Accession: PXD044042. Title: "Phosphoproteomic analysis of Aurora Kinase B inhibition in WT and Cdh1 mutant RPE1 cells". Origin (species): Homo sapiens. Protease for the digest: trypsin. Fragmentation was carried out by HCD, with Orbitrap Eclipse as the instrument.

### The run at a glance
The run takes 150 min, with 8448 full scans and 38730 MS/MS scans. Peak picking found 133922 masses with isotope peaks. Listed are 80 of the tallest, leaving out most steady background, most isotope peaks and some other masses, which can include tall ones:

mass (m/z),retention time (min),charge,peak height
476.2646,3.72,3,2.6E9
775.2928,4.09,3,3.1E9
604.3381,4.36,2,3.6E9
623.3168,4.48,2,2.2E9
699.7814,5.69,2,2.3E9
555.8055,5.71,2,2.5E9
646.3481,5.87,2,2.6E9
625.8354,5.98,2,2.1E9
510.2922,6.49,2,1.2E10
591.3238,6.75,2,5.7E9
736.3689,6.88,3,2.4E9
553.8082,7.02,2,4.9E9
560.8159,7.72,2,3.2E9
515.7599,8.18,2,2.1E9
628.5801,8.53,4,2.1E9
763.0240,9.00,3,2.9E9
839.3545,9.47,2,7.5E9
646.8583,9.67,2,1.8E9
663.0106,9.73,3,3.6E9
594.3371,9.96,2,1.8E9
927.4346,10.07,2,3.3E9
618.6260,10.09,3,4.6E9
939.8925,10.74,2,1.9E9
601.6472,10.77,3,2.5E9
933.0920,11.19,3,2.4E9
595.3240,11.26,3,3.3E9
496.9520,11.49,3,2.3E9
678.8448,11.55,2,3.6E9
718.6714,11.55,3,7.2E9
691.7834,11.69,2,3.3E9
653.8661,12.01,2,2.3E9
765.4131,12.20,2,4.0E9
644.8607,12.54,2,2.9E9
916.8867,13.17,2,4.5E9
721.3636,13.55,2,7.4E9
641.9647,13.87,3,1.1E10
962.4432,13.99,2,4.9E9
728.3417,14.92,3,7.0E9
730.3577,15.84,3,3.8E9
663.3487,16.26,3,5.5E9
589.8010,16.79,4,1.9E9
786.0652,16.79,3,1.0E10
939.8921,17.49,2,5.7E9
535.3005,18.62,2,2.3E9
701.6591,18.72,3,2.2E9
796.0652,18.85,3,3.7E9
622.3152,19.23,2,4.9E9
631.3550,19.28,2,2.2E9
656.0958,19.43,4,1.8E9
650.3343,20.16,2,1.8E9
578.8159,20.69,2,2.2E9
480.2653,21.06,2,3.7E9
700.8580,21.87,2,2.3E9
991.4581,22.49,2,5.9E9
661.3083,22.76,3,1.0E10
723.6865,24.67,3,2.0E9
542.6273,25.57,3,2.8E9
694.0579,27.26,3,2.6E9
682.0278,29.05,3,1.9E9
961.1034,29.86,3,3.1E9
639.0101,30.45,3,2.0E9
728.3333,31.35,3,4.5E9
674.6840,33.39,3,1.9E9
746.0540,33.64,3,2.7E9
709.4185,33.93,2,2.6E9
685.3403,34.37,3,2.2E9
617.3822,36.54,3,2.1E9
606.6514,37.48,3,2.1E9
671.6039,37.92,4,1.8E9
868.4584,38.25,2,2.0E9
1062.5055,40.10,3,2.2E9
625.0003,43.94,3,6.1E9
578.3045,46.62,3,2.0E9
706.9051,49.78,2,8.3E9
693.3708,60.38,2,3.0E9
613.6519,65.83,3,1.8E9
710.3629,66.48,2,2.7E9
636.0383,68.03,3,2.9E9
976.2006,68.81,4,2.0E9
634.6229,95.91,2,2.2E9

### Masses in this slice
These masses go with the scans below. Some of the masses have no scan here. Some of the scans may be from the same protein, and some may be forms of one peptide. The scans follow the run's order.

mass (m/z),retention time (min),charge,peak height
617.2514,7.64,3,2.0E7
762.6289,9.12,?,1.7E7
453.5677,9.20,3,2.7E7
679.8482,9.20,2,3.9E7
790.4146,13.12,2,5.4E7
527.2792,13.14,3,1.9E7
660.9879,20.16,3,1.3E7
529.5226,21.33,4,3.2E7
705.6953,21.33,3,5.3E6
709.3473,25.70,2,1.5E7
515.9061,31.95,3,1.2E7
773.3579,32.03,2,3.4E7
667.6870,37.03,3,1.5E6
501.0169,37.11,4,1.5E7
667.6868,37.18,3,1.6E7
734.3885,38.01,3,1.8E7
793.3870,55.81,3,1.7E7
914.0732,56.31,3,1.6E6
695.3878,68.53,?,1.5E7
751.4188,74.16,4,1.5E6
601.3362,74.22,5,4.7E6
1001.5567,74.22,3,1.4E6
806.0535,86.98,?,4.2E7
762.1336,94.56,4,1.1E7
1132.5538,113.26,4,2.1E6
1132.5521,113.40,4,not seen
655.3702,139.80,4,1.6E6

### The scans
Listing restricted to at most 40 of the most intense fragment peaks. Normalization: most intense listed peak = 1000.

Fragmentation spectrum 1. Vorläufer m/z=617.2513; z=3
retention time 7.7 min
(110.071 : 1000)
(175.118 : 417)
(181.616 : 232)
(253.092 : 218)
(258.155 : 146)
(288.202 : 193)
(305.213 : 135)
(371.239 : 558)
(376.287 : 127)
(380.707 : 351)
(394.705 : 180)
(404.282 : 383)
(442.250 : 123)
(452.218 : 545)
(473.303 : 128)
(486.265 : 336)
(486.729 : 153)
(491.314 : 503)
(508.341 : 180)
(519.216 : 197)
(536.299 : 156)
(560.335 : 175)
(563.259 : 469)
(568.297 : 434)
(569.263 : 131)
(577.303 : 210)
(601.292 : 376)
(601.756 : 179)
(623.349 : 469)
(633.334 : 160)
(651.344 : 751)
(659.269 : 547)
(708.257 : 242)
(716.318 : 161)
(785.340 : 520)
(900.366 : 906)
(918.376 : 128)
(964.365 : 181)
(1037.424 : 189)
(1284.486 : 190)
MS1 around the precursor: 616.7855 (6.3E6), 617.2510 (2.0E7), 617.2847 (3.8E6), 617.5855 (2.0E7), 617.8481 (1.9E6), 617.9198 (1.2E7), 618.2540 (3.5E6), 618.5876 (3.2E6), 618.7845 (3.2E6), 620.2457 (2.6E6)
Identified fragments: 110.071 imm. H; 651.344 b3; 371.239 y3-CH4SO; 659.269 b9-H3PO4 2+; 452.218 b5 2+; 491.314 b2; 623.349 a3; 175.118 y1; 404.282 b1; 601.292 y5-CH4SO; 486.265 y4-CH4SO; 708.257 b9 2+; 253.092 int HD; 964.365 y8-H3PO4; 394.705 b4 2+; 601.756 b8-H3PO4 2+; 716.318 y6-CH4SO; 633.334 b3-H2O; 486.729 b6-H3PO4 2+; 258.155 y2-CH4SO; 305.213 tag ion; 473.303 b2-H2O; 376.287 a1
Leading candidate: (tmtpro)-VSC(cam)HDS(ph)DDDIM(ox)R
Probability correct: 99%

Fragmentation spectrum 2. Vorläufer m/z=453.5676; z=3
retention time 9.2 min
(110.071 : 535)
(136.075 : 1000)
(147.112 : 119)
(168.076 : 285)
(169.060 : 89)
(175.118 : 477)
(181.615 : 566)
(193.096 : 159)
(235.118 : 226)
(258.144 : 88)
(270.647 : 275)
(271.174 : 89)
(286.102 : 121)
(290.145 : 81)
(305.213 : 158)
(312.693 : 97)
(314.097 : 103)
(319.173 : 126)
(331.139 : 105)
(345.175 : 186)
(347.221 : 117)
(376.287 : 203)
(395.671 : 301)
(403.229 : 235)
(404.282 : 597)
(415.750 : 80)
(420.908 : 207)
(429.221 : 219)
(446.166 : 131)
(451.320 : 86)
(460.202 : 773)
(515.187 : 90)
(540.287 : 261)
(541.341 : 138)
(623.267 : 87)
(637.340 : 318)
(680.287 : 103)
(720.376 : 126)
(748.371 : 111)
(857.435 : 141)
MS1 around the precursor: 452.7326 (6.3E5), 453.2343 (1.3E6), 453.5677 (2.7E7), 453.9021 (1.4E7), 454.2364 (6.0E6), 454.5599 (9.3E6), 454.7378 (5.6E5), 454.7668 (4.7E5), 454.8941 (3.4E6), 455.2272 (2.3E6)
Identified fragments: 404.282 b1; 110.071 imm. H; 175.118 y1; 637.340 y5; 270.647 y4 2+; 540.287 y4; 403.229 y3; 235.118 int PH; 429.221 y7-H3PO4 2+; 420.908 p-H3PO4 3+; 376.287 a1; 305.213 tag ion; 857.435 y7-H3PO4; 541.341 b2; 319.173 y5 2+; 720.376 y6-H3PO4; 312.693 b3-H3PO4 2+; 271.174 b2 2+; 290.145 y2
Leading candidate: (tmtpro)-VHT(ph)PHLDR
Probability correct: 99%

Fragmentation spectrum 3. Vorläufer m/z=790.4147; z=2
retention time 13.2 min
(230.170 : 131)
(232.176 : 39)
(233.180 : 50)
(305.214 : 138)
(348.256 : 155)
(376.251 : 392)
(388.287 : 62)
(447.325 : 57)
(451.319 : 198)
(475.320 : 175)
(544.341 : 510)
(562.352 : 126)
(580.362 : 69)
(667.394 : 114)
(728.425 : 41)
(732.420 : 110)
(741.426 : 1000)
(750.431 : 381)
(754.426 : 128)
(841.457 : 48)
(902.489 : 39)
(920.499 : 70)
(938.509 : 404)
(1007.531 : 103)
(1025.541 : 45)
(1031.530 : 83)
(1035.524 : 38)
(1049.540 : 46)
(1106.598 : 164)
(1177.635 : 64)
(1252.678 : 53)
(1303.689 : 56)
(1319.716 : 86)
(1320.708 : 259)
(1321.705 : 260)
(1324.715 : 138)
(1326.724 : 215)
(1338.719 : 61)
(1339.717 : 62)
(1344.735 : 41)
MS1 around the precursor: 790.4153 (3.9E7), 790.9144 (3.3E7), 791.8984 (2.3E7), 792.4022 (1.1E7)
Identified fragments: 741.426 p-H3PO4 2+; 544.341 b3-H3PO4; 938.509 y6; 376.251 b1; 451.319 y1; 475.320 b2; 1106.598 y8-H3PO4; 348.256 a1; 305.214 tag ion; 754.426 y4; 562.352 y2-H2O; 667.394 y3; 1007.531 y7-H3PO4; 1031.530 b8-H3PO4; 920.499 y6-H2O; 580.362 y2; 447.325 a2; 841.457 y5; 728.425 b5-H3PO4; 902.489 b7-H3PO4
Leading candidate: (tmtpro)-AVS(ph)PSSSEK(tmtpro)
Probability correct: 99%

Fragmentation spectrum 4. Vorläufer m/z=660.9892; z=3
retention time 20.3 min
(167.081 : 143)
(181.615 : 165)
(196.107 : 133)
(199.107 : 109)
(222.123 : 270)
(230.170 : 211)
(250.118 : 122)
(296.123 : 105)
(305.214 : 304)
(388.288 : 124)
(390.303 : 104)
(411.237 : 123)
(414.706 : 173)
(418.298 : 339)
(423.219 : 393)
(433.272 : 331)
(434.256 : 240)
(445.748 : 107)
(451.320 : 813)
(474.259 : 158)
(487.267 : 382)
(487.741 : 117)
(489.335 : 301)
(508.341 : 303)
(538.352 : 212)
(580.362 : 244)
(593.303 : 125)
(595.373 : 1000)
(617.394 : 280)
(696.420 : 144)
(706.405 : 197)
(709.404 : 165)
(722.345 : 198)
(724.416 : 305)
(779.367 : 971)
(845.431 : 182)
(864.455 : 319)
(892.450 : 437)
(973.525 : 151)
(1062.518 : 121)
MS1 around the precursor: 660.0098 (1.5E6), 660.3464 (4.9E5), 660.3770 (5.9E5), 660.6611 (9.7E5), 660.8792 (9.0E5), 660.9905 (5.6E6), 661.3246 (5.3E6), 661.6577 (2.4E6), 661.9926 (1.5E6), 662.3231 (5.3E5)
Identified fragments: 595.373 y3; 779.367 b4; 451.320 y1; 892.450 b5; 433.272 b1; 864.455 a5; 724.416 y4; 305.214 tag ion; 538.352 y2; 722.345 b3; 706.405 y4-H2O; 593.303 b2; 411.237 y5 2+; 1062.518 b7-H3PO4; 445.748 y6-H3PO4 2+
Leading candidate: (tmtpro)-QC(cam)EGITS(ph)PEGSK(tmtpro)
Probability correct: 98%

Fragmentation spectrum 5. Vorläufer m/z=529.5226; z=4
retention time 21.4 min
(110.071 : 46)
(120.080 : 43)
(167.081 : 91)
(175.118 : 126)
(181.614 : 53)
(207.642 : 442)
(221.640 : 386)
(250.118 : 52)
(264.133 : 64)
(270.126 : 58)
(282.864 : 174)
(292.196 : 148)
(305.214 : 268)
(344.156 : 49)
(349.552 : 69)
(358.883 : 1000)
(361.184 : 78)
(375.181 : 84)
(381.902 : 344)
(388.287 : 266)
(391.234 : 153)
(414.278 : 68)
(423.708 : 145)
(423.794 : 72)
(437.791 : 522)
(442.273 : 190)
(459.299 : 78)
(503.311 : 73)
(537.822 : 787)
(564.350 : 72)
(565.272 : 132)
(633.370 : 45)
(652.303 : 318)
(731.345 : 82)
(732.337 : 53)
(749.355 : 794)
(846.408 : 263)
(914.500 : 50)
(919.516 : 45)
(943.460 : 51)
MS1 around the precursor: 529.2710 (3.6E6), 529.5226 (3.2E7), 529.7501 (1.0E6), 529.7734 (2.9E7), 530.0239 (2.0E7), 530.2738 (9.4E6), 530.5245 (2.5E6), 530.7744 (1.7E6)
Identified fragments: 749.355 y7; 537.822 b4-H3PO4 2+; 437.791 b2 2+; 221.640 b1 2+; 652.303 y6; 305.214 tag ion; 846.408 y8; 442.273 b1; 292.196 b2 3+; 423.708 y8 2+; 565.272 y5; 175.118 y1; 375.181 y7 2+; 731.345 y7-H2O; 361.184 y3; 503.311 b3 2+; 564.350 int K(tmtpro)M; 414.278 a1; 943.460 y9; 344.156 y3-NH3; 110.071 imm. H; 120.080 imm. F
Leading candidate: (tmtpro)-HK(tmtpro)MS(ph)PPPSGFGER
Probability correct: 99%

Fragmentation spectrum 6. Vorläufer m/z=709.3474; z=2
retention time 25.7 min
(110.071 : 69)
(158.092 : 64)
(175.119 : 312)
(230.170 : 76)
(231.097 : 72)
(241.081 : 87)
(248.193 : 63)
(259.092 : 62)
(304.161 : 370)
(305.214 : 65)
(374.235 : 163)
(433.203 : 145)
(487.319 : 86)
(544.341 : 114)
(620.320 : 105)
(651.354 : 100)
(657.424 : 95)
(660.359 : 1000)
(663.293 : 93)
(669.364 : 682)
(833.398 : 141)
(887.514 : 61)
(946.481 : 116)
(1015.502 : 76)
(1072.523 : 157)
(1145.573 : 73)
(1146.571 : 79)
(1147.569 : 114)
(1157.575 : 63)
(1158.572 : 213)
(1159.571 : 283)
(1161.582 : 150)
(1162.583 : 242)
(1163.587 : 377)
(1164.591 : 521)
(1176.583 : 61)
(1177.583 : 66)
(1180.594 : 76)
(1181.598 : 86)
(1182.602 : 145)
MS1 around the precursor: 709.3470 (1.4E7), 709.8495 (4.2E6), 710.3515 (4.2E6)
Identified fragments: 660.359 p-H3PO4 2+; 304.161 y2; 175.119 y1; 433.203 y3; 833.398 y7; 544.341 b3-H3PO4; 657.424 b4-H3PO4; 663.293 y5; 487.319 b2-H3PO4; 305.214 tag ion; 158.092 y1-NH3; 887.514 b6-H3PO4
Leading candidate: (tmtpro)-LS(ph)GITEEER
Probability correct: 85%
Close rivals: (tmtpro)-S(ph)LGITEEER, 10%
These differ by one swap of neighbours.

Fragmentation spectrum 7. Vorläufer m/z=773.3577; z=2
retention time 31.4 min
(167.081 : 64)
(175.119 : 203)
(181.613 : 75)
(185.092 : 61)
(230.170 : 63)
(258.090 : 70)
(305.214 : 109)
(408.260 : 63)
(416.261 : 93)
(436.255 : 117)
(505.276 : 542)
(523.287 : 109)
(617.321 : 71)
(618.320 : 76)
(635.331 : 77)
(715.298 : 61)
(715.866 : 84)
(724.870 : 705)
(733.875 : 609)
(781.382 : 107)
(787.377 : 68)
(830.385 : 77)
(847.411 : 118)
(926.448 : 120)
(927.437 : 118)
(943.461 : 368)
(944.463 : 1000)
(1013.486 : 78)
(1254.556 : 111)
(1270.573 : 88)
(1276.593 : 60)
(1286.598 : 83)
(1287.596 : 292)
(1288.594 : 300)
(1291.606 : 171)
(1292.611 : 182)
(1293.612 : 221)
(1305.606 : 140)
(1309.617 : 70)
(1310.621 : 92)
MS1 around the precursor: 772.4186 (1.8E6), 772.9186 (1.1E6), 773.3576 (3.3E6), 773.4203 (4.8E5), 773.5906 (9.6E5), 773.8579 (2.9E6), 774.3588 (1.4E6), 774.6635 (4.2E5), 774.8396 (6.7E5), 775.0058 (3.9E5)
Identified fragments: 505.276 b2-H3PO4; 943.461 y9; 175.119 y1; 926.448 y9-NH3; 436.255 b1; 305.214 tag ion; 408.260 a1
Leading candidate: (tmtpro)-MS(ph)PPPSGFGER
Probability correct: 90%

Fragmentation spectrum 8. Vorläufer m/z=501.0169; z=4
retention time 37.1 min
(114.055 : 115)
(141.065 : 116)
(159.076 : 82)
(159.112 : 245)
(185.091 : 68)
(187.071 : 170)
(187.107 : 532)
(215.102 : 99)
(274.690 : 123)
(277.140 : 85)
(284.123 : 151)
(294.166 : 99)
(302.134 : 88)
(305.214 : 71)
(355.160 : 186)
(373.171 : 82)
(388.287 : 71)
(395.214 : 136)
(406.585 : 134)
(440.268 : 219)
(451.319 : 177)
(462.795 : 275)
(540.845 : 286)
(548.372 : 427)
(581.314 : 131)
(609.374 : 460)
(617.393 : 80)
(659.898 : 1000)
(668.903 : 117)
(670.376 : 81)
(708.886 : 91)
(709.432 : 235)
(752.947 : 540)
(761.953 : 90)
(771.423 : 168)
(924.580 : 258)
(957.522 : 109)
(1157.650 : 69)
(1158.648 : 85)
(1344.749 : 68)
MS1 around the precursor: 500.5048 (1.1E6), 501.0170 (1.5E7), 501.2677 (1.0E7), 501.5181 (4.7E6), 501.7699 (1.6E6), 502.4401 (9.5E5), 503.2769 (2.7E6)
Identified fragments: 659.898 y9-H3PO4 2+; 752.947 y11-H3PO4 2+; 187.107 int VS; 609.374 y8-H3PO4 2+; 548.372 y2; 540.845 y7-H3PO4 2+; 462.795 y6-H3PO4 2+; 924.580 y6-H3PO4; 159.112 int VS-CO; 709.432 y10-H3PO4 2+; 451.319 y1; 187.071 int AD; 284.123 int DVS-H2O; 395.214 int THR; 581.314 y7-NH3 2+; 274.690 y2 2+; 114.055 b1; 294.166 int HR; 215.102 int DV; 708.886 y9 2+; 302.134 int DVS; 159.076 int AD-CO; 373.171 int ADVS; 617.393 y3-H3PO4; 305.214 tag ion; 185.091 b2
Leading candidate: (ac)-AADVSVTHRPPLS(ph)PK(tmtpro)
Probability correct: 99%

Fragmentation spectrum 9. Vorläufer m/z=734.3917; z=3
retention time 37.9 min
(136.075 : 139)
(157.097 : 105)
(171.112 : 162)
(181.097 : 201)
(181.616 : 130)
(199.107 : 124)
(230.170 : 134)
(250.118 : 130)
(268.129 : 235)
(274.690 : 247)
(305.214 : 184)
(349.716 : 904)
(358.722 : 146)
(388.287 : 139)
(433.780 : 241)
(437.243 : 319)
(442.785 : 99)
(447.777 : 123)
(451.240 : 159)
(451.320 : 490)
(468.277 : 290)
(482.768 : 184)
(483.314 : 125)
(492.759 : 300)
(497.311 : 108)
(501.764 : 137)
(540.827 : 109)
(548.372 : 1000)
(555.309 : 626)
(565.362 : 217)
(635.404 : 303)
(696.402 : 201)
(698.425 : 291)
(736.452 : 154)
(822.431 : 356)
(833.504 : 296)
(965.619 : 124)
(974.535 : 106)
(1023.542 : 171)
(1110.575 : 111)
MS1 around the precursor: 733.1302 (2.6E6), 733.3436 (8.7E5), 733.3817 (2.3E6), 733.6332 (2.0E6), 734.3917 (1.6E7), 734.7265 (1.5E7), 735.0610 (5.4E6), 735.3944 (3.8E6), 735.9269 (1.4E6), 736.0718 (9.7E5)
Identified fragments: 349.716 b4-H3PO4 2+; 451.320 y1; 698.425 b4-H3PO4; 565.362 y2; 696.402 y3; 305.214 tag ion; 1023.542 y6; 447.777 b6-H3PO4 2+; 1110.575 y7; 540.827 b8-H3PO4 2+; 497.311 b7-H3PO4 2+
Leading candidate: (tmtpro)-RAPS(ph)PVVSPTEMNK(tmtpro)
Probability correct: 99%

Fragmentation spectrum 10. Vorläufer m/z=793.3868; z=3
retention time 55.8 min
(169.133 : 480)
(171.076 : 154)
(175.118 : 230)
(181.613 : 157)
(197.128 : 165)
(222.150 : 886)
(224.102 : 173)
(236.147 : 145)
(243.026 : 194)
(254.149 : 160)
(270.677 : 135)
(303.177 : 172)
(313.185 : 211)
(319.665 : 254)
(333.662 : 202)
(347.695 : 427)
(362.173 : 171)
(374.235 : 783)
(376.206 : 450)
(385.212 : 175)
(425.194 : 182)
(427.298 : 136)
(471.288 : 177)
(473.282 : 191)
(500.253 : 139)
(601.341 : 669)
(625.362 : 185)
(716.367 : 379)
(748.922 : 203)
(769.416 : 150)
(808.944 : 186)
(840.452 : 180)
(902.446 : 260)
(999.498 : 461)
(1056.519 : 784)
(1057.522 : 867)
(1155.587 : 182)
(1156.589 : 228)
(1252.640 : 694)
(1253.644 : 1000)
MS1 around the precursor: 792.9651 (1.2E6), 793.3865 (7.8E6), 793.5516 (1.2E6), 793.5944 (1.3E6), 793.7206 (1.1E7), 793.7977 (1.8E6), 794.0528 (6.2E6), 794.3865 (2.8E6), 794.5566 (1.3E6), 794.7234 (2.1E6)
Identified fragments: 1253.644 y11 13C; 1057.522 y9 13C; 1056.519 y9; 1252.640 y11; 601.341 y5; 999.498 y8; 716.367 y6; 902.446 y7; 175.118 y1; 1156.589 y10 13C; 473.282 y4; 625.362 b4-H3PO4; 1155.587 y10; 840.452 b7-H3PO4; 471.288 b2-H3PO4; 303.177 y2; 254.149 int PVG; 769.416 b6-H3PO4; 500.253 y8 2+
Leading candidate: (tmtpro)-S(ph)PPGSGASTPVGPWDQAVQR
Probability correct: 99%

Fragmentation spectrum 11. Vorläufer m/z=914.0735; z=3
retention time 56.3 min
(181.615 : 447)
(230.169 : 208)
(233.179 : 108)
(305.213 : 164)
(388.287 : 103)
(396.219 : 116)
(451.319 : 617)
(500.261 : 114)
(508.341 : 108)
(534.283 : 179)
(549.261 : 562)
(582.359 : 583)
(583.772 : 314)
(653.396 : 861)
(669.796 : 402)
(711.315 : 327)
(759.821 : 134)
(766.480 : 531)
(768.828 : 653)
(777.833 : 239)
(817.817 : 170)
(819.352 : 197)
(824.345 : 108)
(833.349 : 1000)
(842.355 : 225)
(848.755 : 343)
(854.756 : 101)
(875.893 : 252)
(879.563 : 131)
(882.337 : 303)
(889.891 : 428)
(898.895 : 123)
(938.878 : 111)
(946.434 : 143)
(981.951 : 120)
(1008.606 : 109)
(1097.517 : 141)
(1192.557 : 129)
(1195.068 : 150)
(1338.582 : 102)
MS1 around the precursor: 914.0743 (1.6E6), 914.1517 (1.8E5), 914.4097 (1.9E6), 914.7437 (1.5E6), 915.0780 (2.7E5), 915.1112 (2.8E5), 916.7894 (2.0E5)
Identified fragments: 653.396 y3; 451.319 y1; 582.359 y2; 549.261 b6 2+; 766.480 y4; 669.796 b9-H3PO4 2+; 583.772 b7-H3PO4 2+; 882.337 b12-H3PO4 2+; 534.283 b2; 817.817 b11-H3PO4 2+; 305.213 tag ion; 1097.517 b6; 879.563 y5; 938.878 b13-H3PO4 2+; 1008.606 y6; 1338.582 b9-H3PO4
Leading candidate: (tmtpro)-NDREYDS(ph)GDT(ph)DEIIAMK(tmtpro)
Probability correct: 99%

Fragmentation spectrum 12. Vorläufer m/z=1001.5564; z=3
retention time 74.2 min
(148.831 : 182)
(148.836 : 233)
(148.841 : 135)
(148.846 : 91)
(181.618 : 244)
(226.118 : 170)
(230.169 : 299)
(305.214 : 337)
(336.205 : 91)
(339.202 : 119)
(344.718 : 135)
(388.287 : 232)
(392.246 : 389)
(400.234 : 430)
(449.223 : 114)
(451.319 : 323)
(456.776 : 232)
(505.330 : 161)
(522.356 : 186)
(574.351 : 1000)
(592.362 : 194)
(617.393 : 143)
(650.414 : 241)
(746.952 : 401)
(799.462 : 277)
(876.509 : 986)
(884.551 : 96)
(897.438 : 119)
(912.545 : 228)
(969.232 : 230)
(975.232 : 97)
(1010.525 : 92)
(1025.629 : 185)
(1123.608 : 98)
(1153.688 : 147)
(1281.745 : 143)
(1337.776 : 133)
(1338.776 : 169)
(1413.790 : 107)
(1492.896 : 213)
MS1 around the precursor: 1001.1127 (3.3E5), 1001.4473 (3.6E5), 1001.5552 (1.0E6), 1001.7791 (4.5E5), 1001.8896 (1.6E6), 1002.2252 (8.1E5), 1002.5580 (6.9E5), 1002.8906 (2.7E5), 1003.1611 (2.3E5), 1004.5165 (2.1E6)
Identified fragments: 574.351 b3-H3PO4; 876.509 y6; 746.952 y9 2+; 392.246 b1; 305.214 tag ion; 451.319 y1; 799.462 b5-H3PO4; 650.414 y4; 912.545 b6-H3PO4; 1492.896 y9; 522.356 y2; 1025.629 b7-H3PO4; 226.118 int PQ; 505.330 b2; 1153.688 b8-H3PO4; 1281.745 b9-H3PO4; 617.393 int PSK(tmtpro); 339.202 int PQL; 897.438 b5; 1123.608 b7; 1010.525 b6
Leading candidate: (tmtpro)-SLS(ph)PQLLQQMPSK(tmtpro)PEGAAK(tmtpro)
Probability correct: 99%

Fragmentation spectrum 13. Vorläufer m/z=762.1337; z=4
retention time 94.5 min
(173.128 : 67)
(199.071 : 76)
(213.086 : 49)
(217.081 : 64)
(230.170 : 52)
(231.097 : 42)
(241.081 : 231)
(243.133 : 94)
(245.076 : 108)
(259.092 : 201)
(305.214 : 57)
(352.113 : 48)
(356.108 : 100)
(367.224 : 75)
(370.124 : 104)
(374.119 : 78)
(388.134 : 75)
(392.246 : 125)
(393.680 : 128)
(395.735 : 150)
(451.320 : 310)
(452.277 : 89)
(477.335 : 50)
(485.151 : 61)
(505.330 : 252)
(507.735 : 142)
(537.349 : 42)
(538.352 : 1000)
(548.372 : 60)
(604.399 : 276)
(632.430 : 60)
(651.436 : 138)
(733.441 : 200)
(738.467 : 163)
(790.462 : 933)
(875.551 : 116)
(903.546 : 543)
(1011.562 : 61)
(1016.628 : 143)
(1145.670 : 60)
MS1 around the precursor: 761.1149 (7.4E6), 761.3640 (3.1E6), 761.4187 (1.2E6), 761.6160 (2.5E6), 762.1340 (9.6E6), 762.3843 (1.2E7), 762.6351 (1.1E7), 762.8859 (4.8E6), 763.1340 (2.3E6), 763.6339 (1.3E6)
Identified fragments: 538.352 y2; 790.462 b5; 903.546 b6; 451.320 y1; 604.399 b3; 505.330 b2; 241.081 int EE-H2O; 259.092 int EE; 733.441 b4; 738.467 y4; 1016.628 b7; 651.436 y3; 392.246 b1; 875.551 a6; 245.076 int ED; 370.124 int EEE-H2O; 356.108 int EED-H2O; 243.133 int IE; 374.119 int EED; 199.071 int SE-H2O; 388.134 int EEE; 217.081 int SE; 1011.562 y7; 1145.670 b8; 305.214 tag ion; 477.335 a2; 231.097 int EE-CO
Leading candidate: (tmtpro)-SIVEGIIEEEEEDEEGSESISK(tmtpro)
Probability correct: 99%

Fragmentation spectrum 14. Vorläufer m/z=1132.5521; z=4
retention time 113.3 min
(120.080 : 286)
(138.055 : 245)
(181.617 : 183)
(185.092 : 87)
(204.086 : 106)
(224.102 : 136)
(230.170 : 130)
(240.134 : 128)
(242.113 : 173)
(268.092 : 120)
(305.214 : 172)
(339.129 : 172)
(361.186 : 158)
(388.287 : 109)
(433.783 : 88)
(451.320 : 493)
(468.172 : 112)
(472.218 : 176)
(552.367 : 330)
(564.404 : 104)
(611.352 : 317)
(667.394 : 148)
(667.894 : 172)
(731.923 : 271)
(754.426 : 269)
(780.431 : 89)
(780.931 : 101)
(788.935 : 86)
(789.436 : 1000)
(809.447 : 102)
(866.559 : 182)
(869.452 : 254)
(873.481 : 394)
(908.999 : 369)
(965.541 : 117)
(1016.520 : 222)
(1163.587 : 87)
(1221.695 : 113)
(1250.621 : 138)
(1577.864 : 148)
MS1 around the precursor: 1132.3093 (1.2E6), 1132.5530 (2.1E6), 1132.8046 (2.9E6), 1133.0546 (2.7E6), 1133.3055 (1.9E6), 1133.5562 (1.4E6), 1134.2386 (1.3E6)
Identified fragments: 789.436 b8 2+; 451.320 y1; 873.481 b10 2+; 908.999 b11 2+; 552.367 y2; 611.352 b5 2+; 120.080 imm. F; 731.923 b7 2+; 754.426 y4; 869.452 y5; 1016.520 y6; 866.559 b2; 667.894 b6 2+; 305.214 tag ion; 1577.864 b8; 667.394 y3; 1250.621 y8; 240.134 int PAA; 965.541 b12 2+; 1221.695 b5; 780.931 b8-H2O 2+ 13C; 780.431 b8-H2O 2+; 433.783 b2 2+; 1163.587 y7
Leading candidate: (tmtpro)-EK(tmtpro)PEEIQDPAALTSDAEQPS(ph)GFTFSFFDSDTK(tmtpro)
Probability correct: 35%
Close rivals: (tmtpro)-EK(tmtpro)PEEIQDPAALTS(ph)DAEQPSGFTFSFFDSDTK(tmtpro), 35%; (tmtpro)-EK(tmtpro)PEEIQDPAALTSDAEQPSGFT(ph)FSFFDSDTK(tmtpro), 10%; (tmtpro)-EK(tmtpro)PEEIQDPAALT(ph)SDAEQPSGFTFSFFDSDTK(tmtpro), 10%
The peaks do not settle the modification site.

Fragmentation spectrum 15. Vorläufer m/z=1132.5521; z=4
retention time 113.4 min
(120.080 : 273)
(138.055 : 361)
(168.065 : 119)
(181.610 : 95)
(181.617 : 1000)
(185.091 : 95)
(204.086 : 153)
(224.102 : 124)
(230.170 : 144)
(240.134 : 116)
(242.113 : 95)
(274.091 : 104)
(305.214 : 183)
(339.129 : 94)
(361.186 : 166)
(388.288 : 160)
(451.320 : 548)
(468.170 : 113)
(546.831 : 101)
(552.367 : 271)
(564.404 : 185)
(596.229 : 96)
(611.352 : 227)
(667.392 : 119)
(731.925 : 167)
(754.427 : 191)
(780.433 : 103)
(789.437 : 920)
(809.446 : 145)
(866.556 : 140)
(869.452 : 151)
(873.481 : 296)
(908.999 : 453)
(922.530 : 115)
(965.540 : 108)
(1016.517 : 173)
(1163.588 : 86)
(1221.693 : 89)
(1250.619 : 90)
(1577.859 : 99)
Identified fragments: 789.437 b8 2+; 451.320 y1; 908.999 b11 2+; 873.481 b10 2+; 120.080 imm. F; 552.367 y2; 611.352 b5 2+; 754.427 y4; 305.214 tag ion; 1016.517 y6; 731.925 b7 2+; 869.452 y5; 866.556 b2; 667.392 y3; 240.134 int PAA; 965.540 b12 2+; 780.433 b8-H2O 2+; 546.831 b4 2+; 1577.859 b8; 1250.619 y8; 1221.693 b5; 1163.588 y7
Leading candidate: (tmtpro)-EK(tmtpro)PEEIQDPAALTSDAEQPS(ph)GFTFSFFDSDTK(tmtpro)
Probability correct: 35%
Close rivals: (tmtpro)-EK(tmtpro)PEEIQDPAALTS(ph)DAEQPSGFTFSFFDSDTK(tmtpro), 35%; (tmtpro)-EK(tmtpro)PEEIQDPAALTSDAEQPSGFT(ph)FSFFDSDTK(tmtpro), 15%; (tmtpro)-EK(tmtpro)PEEIQDPAALT(ph)SDAEQPSGFTFSFFDSDTK(tmtpro), 10%
The peaks do not settle the modification site.

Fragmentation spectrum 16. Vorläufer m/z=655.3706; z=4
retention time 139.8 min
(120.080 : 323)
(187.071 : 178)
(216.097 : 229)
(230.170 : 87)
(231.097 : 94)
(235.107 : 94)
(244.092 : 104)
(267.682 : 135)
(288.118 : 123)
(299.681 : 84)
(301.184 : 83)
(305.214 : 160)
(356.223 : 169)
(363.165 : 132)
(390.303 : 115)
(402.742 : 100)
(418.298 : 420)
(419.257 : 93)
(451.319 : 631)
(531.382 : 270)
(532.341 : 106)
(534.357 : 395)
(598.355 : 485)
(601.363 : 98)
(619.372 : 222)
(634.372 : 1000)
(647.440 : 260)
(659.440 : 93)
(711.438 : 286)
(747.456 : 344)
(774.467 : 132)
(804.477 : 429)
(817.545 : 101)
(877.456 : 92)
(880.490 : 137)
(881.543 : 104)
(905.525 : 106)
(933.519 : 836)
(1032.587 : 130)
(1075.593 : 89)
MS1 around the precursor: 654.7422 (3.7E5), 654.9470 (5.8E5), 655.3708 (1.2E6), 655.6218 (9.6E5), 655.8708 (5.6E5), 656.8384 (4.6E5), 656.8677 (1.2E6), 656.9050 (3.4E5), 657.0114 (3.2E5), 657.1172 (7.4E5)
Identified fragments: 634.372 b3; 933.519 b6; 451.319 y1; 598.355 y2; 804.477 b5; 418.298 b1; 534.357 y2-CH4SO; 747.456 b4; 120.080 imm. F; 711.438 y3; 647.440 y3-CH4SO; 216.097 int SQ; 187.071 int GE; 356.223 y3 2+; 305.214 tag ion; 267.682 y2-CH4SO 2+; 363.165 int SQF; 1032.587 b7; 288.118 int TEG; 390.303 a1; 905.525 a6; 881.543 y5; 817.545 y5-CH4SO; 231.097 int TE; 299.681 y2 2+
Leading candidate: (tmtpro)-ITDIGEVSQFLTEGIIM(ox)K(tmtpro)
Probability correct: 99%

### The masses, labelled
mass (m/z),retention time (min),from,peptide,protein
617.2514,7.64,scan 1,(tmtpro)-VSC(cam)HDS(ph)DDDIM(ox)R,NOL8
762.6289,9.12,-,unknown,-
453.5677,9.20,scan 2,(tmtpro)-VHT(ph)PHLDR,MET
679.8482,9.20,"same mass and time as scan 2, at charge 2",(tmtpro)-VHT(ph)PHLDR,MET
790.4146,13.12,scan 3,(tmtpro)-AVS(ph)PSSSEK(tmtpro),NOL8
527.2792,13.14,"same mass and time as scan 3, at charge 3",(tmtpro)-AVS(ph)PSSSEK(tmtpro),NOL8
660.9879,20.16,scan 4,(tmtpro)-QC(cam)EGITS(ph)PEGSK(tmtpro),PPME1
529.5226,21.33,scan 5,(tmtpro)-HK(tmtpro)MS(ph)PPPSGFGER,RAVER1
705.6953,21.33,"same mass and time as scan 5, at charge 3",(tmtpro)-HK(tmtpro)MS(ph)PPPSGFGER,RAVER1
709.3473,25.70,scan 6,(tmtpro)-LS(ph)GITEEER,SHANK2
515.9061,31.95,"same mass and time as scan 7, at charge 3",(tmtpro)-MS(ph)PPPSGFGER,RAVER1
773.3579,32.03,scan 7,(tmtpro)-MS(ph)PPPSGFGER,RAVER1
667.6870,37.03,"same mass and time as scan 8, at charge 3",(ac)-AADVSVTHRPPLS(ph)PK(tmtpro),RAVER1 (or a close relative)
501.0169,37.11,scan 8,(ac)-AADVSVTHRPPLS(ph)PK(tmtpro),RAVER1 (or a close relative)
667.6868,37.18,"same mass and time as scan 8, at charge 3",(ac)-AADVSVTHRPPLS(ph)PK(tmtpro),RAVER1 (or a close relative)
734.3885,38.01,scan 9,(tmtpro)-RAPS(ph)PVVSPTEMNK(tmtpro),SHANK2
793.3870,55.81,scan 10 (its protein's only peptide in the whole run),(tmtpro)-S(ph)PPGSGASTPVGPWDQAVQR,SSH3 (rests on one peptide)
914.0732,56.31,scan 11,(tmtpro)-NDREYDS(ph)GDT(ph)DEIIAMK(tmtpro),NOL8
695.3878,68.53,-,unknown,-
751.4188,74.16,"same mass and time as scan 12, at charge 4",(tmtpro)-SLS(ph)PQLLQQMPSK(tmtpro)PEGAAK(tmtpro),SHANK2
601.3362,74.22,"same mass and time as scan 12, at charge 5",(tmtpro)-SLS(ph)PQLLQQMPSK(tmtpro)PEGAAK(tmtpro),SHANK2
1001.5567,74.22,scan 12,(tmtpro)-SLS(ph)PQLLQQMPSK(tmtpro)PEGAAK(tmtpro),SHANK2
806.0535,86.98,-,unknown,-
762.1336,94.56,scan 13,(tmtpro)-SIVEGIIEEEEEDEEGSESISK(tmtpro),PPME1
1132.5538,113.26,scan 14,(tmtpro)-EK(tmtpro)PEEIQDPAALTSDAEQPS(ph)GFTFSFFDSDTK(tmtpro) (site uncertain),NOL8
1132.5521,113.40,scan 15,(tmtpro)-EK(tmtpro)PEEIQDPAALTSDAEQPS(ph)GFTFSFFDSDTK(tmtpro) (site uncertain),NOL8
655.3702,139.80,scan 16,(tmtpro)-ITDIGEVSQFLTEGIIM(ox)K(tmtpro),MET

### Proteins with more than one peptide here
- Scans 1, 3, 11, 14 and 15: 4 peptides of Nucleolar protein 8 (NOL8, Q76FK4). These scans cover residues 360-388, 658-666 and 1023-1054 of its 1167 residues.
- Scans 2 and 16: 2 peptides of Hepatocyte growth factor receptor (MET, P08581). These scans cover residues 975-982 and 1115-1132 of its 1390 residues.
- Scans 4 and 13: 2 peptides of Protein phosphatase methylesterase 1 (PPME1, Q9Y570). These scans cover residues 237-270 of its 386 residues.
- Scans 5, 7 and 8: 3 peptides of Isoform 2 of Ribonucleoprotein PTB-binding 1 (RAVER1, Q8IY67-2). These scans cover residues 2-16 and 614-626 of its 739 residues. 1 of the peptides could also come from a close relative.
- Scans 6, 9 and 12: 3 peptides of SH3 and multiple ankyrin repeat domains protein 2 (SHANK2, Q9UPX8). These scans cover residues 444-462, 856-864 and 1706-1719 of its 1849 residues.